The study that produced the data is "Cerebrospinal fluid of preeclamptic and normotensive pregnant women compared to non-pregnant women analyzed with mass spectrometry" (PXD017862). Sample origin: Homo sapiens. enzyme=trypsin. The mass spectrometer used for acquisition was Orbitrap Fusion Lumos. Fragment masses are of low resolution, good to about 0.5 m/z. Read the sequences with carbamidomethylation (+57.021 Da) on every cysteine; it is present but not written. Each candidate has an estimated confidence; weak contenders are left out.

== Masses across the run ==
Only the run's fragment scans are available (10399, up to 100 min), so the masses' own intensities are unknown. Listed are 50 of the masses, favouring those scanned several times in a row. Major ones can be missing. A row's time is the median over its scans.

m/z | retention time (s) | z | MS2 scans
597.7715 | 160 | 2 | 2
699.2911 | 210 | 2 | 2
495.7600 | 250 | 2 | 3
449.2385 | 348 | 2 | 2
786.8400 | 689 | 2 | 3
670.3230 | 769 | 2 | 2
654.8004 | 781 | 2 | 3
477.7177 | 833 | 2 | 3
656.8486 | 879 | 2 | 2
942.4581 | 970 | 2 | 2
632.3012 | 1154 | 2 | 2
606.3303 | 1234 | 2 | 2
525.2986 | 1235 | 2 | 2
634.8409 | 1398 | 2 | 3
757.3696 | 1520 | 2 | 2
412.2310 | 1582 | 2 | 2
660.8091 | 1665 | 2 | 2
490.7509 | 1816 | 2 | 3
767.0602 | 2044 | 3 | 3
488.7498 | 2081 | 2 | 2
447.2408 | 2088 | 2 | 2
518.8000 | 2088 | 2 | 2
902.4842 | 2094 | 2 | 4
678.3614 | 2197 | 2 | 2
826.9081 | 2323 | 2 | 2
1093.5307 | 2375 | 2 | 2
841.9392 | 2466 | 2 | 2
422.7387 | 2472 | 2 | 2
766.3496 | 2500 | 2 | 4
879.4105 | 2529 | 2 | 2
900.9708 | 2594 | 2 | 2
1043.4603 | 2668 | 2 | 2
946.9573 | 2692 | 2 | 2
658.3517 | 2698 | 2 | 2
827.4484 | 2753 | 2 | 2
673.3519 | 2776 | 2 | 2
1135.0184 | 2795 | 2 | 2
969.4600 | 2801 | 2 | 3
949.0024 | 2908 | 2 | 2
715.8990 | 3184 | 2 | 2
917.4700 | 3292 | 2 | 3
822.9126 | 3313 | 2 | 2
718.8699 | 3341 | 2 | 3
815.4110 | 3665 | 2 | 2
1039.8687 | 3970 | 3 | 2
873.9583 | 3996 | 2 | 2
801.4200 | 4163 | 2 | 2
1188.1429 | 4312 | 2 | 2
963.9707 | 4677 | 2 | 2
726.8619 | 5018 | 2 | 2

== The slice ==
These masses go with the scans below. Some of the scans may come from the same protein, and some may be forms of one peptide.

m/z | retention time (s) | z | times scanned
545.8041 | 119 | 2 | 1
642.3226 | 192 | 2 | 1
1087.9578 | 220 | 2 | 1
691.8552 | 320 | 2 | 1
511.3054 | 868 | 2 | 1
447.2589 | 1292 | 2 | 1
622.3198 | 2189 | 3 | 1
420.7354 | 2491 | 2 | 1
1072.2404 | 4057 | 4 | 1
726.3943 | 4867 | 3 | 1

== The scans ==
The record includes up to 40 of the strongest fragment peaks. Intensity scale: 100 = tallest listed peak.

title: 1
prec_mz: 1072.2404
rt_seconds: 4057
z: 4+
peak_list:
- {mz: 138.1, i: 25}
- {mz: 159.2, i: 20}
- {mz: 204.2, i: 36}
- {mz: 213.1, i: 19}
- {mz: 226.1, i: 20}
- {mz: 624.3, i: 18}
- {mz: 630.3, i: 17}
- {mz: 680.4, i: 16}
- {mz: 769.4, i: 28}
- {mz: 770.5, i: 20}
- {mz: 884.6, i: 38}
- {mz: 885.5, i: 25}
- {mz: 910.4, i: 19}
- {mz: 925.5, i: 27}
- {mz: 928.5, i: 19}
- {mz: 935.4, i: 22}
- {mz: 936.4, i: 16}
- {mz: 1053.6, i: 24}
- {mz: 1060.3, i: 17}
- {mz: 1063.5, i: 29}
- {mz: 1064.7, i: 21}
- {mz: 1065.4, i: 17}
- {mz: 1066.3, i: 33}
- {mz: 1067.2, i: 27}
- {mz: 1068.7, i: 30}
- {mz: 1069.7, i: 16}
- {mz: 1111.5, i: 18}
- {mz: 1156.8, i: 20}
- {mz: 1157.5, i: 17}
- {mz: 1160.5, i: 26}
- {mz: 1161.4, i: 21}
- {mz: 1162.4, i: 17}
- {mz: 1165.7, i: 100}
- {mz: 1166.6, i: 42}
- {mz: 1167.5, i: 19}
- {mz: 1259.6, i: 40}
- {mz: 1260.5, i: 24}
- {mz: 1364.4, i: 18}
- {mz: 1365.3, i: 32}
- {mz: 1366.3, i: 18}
What each peak is:
* 769.4 = y6
* 925.5 = y8 +GV
* 1111.5 = y9 +W
* 884.6 = y15 2+
* 1165.7 = y20 2+
* 910.4 = y23 3+ +PDW
* 935.4 = b9
* 1160.5 = b12 +PAG
* 1259.6 = b13 +V
* 630.3 = b13 2+
* 1156.8 = y20-H2O 2+
* 159.2 = imm(W)
* 936.4 = b9 13C
* 1161.4 = b12 13C
* 1260.5 = b13 13C
Hits:
  AMCGGELSEPAGVVLSPDWPQSYSPGQDCVWGVHVQEEK | 0.90
From: Seizure 6-like protein 2 (SEZ6L2, Q6UXD5)

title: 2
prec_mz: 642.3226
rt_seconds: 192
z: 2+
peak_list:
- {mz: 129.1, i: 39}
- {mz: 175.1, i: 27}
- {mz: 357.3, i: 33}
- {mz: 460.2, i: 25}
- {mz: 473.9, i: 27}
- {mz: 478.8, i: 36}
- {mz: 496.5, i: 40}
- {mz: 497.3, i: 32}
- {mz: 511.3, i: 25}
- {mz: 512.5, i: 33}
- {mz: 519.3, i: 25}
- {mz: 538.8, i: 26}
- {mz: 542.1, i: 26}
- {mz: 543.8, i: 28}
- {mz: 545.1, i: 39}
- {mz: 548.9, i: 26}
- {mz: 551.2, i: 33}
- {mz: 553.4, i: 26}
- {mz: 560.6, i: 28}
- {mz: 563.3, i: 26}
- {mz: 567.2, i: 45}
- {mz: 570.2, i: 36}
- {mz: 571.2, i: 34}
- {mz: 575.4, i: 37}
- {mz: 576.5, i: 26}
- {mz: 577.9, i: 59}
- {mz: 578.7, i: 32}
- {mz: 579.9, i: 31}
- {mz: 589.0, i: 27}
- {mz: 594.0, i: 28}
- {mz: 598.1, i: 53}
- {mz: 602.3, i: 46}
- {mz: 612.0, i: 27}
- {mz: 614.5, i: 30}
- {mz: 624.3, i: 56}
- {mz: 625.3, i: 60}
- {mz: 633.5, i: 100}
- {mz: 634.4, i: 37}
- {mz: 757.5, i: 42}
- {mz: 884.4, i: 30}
What each peak is:
* 175.1 = y1 +R
* 570.2 = y4 +EHE
* 884.4 = y7 +SVQ
* 553.4 = y4-NH3
* 633.5 = p-H2O 2+
Hits:
  KGDVSVQEHER | 0.90
From: Contactin-3 (CNTN3, Q9P232)

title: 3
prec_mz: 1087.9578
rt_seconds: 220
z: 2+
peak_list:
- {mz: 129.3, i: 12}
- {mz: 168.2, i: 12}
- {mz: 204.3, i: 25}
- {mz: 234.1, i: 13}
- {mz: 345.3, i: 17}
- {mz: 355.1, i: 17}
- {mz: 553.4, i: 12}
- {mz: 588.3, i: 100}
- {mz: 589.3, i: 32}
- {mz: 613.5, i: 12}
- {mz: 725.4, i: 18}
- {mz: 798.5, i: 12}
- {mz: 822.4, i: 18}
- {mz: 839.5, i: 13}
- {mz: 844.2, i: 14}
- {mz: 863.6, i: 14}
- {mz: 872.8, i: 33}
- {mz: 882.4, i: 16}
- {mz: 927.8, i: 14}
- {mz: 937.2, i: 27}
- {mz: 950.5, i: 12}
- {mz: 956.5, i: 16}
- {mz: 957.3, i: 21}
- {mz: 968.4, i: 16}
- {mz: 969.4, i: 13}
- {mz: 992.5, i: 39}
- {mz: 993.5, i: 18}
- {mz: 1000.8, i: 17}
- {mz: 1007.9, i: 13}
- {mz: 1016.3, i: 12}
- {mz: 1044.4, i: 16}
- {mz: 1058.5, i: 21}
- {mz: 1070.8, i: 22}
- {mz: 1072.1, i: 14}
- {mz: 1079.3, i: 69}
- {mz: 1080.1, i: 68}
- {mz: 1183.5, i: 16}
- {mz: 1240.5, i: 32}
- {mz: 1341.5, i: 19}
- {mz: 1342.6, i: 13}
What each peak is:
* 234.1 = y2 +SK
* 588.3 = y5 +PQE
* 725.4 = y6 +H
* 839.5 = y7 +N
* 968.4 = y8 +E
* 1183.5 = y10 +SQ
* 1240.5 = y11 +G
* 1341.5 = y12 +T
* 872.8 = y16 2+
* 937.2 = y17 2+ +E
* 1000.8 = y18 2+ +Q
* 1044.4 = y19 2+ +S
* 992.5 = b10
* 345.3 = y3-H2O
* 822.4 = y7-NH3
* 950.5 = y8-H2O
* 863.6 = y16-H2O 2+
* 589.3 = y5 13C
* 993.5 = b10 13C
* 1342.6 = y12 13C
Hits:
  SSQESGEETGSQENHPQESK | 0.99
From: Secretogranin-1 (CHGB, P05060)

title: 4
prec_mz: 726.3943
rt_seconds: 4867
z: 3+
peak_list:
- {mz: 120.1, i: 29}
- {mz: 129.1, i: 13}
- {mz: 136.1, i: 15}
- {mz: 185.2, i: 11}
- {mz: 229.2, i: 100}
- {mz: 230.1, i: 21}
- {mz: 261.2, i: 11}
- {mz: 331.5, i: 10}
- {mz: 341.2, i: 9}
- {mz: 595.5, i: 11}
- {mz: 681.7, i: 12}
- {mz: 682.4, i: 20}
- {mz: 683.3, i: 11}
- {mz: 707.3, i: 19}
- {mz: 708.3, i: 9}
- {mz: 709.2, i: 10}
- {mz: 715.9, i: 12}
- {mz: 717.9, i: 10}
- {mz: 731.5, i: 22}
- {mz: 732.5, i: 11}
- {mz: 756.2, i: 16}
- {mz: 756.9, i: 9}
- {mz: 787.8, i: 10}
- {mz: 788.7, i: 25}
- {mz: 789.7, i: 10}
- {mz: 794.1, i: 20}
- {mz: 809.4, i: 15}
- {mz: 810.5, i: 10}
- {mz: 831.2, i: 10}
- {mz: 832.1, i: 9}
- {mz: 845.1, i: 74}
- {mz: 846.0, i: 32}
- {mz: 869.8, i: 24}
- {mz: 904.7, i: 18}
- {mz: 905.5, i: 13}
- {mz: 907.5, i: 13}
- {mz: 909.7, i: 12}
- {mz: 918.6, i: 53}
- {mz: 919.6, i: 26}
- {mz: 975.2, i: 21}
What each peak is:
* 229.2 = y2 +PL
* 731.5 = b12 2+
* 845.1 = b14 2+ +LN
* 918.6 = b15 2+ +F
* 975.2 = b16 2+ +L
* 120.1 = imm(F)
Hits:
  MQPWLRQHLGDVLNFLPL | 0.90
From: Complement C2 (C2, P06681)

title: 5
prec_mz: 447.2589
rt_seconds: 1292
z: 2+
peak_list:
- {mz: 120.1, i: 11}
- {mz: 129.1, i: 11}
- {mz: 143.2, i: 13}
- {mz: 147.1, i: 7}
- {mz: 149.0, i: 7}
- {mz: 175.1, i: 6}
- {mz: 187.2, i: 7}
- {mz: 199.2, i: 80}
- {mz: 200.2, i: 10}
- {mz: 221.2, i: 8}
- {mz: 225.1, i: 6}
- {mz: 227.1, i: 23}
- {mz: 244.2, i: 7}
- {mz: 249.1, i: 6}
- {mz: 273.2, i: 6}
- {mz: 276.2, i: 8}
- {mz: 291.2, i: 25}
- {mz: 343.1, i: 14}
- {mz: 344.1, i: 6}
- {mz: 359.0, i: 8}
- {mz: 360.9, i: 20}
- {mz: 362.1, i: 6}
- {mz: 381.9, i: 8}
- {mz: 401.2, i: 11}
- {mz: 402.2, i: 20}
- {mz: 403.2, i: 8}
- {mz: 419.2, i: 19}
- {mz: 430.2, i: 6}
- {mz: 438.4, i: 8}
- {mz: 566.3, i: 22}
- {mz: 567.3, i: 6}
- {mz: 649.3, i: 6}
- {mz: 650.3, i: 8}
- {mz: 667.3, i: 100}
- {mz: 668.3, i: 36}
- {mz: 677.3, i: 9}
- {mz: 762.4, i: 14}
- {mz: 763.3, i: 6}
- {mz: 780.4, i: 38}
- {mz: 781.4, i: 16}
What each peak is:
* 147.1 = y1 +K
* 291.2 = y3 +GS
* 419.2 = y4 +Q
* 566.3 = y5 +F
* 667.3 = y6 +T
* 780.4 = y7 +L
* 227.1 = b2 +IL
* 129.1 = y1-H2O
* 273.2 = y3-H2O
* 401.2 = y4-H2O
* 402.2 = y4-NH3
* 649.3 = y6-H2O
* 650.3 = y6-NH3
* 762.4 = y7-H2O
* 381.9 = y7-H2O 2+
* 199.2 = a2
* 438.4 = p-H2O 2+
* 120.1 = imm(F)
* 567.3 = y5 13C
* 668.3 = y6 13C
* 781.4 = y7 13C
Hits:
  ILTFQGSK | 0.99
From: Neuronal cell adhesion molecule (NRCAM, Q92823)

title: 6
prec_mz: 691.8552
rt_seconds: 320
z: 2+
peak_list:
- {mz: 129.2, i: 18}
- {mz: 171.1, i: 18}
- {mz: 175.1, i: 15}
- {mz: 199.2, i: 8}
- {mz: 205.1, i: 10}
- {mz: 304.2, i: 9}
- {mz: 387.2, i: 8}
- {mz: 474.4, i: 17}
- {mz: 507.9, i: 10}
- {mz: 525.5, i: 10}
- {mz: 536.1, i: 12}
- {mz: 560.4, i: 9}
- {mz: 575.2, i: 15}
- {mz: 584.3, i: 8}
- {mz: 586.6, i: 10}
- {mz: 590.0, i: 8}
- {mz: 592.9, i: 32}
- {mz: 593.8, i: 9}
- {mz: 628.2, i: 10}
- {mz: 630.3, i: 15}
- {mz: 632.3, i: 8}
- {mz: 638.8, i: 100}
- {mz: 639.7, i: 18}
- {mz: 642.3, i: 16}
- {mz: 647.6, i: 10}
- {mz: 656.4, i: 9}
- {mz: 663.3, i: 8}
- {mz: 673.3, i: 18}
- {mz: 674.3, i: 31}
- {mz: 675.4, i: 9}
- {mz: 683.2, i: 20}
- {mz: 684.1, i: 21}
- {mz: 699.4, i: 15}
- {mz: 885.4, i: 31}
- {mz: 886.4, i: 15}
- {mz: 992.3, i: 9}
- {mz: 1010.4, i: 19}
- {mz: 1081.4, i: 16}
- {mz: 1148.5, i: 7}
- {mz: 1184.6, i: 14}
What each peak is:
* 175.1 = y1 +R
* 387.2 = y3 +PD
* 474.4 = y4 +S
* 642.3 = y6 +PA
* 699.4 = y7 +G
* 885.4 = y9 +GE
* 1184.6 = y12 +NGK
* 592.9 = y12 2+
* 199.2 = b2 +VV
* 171.1 = a2
* 683.2 = p-H2O 2+
* 886.4 = y9 13C
Hits:
  VVNGKGEGPASPDR | 0.99
From: Neuronal cell adhesion molecule (NRCAM, Q92823)

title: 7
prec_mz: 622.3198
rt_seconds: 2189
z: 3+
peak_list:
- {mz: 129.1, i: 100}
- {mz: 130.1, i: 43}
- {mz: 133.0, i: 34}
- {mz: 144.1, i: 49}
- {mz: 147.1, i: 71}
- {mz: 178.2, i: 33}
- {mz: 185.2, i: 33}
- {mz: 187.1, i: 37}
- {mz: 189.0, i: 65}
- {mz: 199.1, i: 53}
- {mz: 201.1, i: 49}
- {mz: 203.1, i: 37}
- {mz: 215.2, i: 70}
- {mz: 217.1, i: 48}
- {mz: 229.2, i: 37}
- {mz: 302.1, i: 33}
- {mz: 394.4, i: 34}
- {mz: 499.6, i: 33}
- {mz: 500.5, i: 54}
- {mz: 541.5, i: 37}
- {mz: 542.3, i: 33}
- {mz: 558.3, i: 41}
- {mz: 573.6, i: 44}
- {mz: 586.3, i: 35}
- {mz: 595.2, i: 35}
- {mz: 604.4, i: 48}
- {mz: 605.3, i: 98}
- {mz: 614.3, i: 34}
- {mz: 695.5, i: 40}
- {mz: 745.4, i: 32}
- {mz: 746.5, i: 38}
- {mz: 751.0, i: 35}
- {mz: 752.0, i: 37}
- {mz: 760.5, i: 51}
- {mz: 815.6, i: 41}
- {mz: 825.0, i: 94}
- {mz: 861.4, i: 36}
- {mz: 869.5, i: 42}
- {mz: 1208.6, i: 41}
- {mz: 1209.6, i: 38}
What each peak is:
* 147.1 = y1 +K
* 695.5 = y6
* 869.5 = y8 +SS
* 1208.6 = y11 +PEI
* 605.3 = y11 2+
* 558.3 = b5
* 129.1 = y1-H2O
* 215.2 = a2
* 1209.6 = y11 13C
Hits:
  EIPMSVPEISSSQHPVK | 0.90
From: Plexin domain-containing protein 1 (PLXDC1, Q8IUK5)

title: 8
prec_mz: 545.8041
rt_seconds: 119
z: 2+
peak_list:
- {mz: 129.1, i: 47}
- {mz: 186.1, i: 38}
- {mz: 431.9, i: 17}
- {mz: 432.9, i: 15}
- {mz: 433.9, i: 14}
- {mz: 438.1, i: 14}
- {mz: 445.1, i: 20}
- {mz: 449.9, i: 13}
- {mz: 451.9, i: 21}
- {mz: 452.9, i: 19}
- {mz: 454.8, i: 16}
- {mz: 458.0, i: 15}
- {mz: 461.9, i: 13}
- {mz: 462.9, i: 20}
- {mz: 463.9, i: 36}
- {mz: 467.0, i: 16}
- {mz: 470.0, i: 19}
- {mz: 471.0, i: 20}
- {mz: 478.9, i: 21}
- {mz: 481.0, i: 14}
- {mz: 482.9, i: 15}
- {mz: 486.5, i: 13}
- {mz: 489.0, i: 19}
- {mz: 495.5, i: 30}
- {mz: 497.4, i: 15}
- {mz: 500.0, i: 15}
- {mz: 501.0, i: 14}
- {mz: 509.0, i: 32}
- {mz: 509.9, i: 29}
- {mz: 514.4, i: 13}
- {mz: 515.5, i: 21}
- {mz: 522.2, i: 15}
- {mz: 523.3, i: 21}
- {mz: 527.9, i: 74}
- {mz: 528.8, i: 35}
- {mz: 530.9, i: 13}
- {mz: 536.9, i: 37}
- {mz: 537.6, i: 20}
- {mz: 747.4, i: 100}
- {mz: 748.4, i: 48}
What each peak is:
* 522.2 = y4
* 747.4 = y6 +PK
* 467.0 = y8 2+ +GK
* 536.9 = p-H2O 2+
* 748.4 = y6 13C
Hits:
  ASGKPKPSYR | 0.98
From: Contactin-3 (CNTN3, Q9P232)

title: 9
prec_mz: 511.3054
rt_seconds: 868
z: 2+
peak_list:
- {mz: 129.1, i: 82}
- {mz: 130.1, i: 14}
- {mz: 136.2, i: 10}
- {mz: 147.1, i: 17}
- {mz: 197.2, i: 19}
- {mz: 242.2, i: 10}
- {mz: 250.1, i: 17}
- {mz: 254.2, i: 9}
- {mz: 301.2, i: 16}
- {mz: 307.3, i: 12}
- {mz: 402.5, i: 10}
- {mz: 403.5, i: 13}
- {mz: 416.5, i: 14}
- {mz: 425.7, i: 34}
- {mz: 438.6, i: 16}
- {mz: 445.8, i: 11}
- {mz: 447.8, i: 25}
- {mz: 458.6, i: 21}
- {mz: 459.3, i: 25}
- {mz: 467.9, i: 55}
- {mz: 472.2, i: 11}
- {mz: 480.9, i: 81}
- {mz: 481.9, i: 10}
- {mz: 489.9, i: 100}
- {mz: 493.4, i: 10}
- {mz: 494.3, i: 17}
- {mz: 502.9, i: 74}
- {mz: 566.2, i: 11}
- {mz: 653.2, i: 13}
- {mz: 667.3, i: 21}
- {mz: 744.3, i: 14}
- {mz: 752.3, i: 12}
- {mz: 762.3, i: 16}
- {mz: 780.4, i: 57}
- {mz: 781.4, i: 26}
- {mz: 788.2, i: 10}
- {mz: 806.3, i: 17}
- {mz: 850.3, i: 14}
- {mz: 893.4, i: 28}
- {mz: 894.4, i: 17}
Compared with scan 5, the neutral mass is about 128.09 Da heavier. The peaks in common include scan 5's y1, y5, y6 and y7.
What each peak is:
* 147.1 = y1 +K
* 566.2 = y5
* 667.3 = y6 +T
* 780.4 = y7 +L
* 893.4 = y8 +I
* 242.2 = b2 +KI
* 129.1 = y1-H2O
* 781.4 = y7 13C
* 894.4 = y8 13C
Hits:
  KILTFQGSK | 0.98
From: Neuronal cell adhesion molecule (NRCAM, Q92823)

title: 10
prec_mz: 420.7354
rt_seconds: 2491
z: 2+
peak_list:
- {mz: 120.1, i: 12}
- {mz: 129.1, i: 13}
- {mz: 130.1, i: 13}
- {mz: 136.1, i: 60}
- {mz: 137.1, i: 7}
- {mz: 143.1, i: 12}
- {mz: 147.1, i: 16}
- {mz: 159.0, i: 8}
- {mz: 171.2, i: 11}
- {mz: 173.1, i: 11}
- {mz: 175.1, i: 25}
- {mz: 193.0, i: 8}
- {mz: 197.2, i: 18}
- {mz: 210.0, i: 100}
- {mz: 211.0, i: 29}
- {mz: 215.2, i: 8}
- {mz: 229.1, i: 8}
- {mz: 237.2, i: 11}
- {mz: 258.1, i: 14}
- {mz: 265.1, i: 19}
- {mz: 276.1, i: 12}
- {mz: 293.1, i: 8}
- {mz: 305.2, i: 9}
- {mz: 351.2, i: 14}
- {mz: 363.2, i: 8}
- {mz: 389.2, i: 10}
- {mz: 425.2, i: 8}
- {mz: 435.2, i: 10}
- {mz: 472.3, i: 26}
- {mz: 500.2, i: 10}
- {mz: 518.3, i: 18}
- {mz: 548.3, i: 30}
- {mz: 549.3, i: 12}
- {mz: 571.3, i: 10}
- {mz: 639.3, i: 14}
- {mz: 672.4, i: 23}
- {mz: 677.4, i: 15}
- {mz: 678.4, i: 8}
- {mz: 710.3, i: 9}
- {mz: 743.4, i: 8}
What each peak is: nothing assigned
Hits: not identified

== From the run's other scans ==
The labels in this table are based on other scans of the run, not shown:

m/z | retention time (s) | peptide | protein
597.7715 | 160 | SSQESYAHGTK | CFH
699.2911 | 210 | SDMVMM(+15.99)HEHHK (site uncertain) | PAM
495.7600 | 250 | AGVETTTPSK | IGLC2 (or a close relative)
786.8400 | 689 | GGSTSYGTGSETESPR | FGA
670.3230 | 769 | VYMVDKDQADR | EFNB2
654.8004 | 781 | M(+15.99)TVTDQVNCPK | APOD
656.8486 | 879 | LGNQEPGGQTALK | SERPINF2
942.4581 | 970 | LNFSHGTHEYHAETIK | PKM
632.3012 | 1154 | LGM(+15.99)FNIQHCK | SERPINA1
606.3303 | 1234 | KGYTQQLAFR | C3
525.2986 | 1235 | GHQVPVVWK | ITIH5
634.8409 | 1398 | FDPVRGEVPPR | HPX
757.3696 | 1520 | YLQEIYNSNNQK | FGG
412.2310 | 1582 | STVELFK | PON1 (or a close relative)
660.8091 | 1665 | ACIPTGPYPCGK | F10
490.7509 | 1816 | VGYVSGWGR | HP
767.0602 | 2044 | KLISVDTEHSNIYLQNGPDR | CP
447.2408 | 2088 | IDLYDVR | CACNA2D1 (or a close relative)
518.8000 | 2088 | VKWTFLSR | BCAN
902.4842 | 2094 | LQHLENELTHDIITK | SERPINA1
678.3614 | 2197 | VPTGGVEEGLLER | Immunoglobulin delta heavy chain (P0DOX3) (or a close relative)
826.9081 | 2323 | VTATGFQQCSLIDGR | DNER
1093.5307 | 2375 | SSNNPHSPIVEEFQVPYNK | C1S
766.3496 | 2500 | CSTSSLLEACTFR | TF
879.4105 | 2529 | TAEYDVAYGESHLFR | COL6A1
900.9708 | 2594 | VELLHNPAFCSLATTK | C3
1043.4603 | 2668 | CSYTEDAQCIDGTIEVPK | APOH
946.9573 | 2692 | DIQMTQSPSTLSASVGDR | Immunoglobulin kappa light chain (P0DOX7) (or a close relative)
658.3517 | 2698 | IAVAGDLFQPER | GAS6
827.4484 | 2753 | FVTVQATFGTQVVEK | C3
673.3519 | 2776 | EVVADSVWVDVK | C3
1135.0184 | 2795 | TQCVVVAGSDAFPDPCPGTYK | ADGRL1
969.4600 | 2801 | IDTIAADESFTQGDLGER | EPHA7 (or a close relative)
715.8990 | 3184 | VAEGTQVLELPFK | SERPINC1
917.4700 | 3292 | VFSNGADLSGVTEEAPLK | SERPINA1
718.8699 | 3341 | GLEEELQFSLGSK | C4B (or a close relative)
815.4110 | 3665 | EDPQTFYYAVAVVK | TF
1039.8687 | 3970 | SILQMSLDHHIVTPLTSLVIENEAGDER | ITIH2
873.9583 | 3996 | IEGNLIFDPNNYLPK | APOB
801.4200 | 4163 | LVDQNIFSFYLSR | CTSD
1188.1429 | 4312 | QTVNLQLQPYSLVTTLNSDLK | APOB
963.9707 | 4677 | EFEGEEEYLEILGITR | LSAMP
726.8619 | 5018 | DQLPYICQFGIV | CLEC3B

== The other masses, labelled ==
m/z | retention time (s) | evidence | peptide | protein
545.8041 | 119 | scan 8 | ASGKPKPSYR | CNTN3
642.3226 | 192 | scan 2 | KGDVSVQEHER | CNTN3
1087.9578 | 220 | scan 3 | SSQESGEETGSQENHPQESK | CHGB
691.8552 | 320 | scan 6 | VVNGKGEGPASPDR | NRCAM
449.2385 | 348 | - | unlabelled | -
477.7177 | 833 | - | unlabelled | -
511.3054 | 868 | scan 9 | KILTFQGSK | NRCAM
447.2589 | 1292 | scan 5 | ILTFQGSK | NRCAM
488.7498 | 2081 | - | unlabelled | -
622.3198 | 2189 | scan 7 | EIPMSVPEISSSQHPVK | PLXDC1
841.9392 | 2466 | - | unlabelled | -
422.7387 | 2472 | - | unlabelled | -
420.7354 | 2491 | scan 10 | unlabelled | -
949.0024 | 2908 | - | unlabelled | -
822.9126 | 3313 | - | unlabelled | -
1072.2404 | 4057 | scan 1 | AMCGGELSEPAGVVLSPDWPQSYSPGQDCVWGVHVQEEK | SEZ6L2
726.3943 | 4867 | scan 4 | MQPWLRQHLGDVLNFLPL | C2

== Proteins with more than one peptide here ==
- Scans 2 and 8: 2 peptides of Contactin-3 (CNTN3, Q9P232). These scans cover residues 341-350 and 445-455 of its 1028 residues.
- Scans 5, 6 and 9: 3 peptides of Neuronal cell adhesion molecule (NRCAM, Q92823). These scans cover residues 902-910 and 930-943 of its 1304 residues.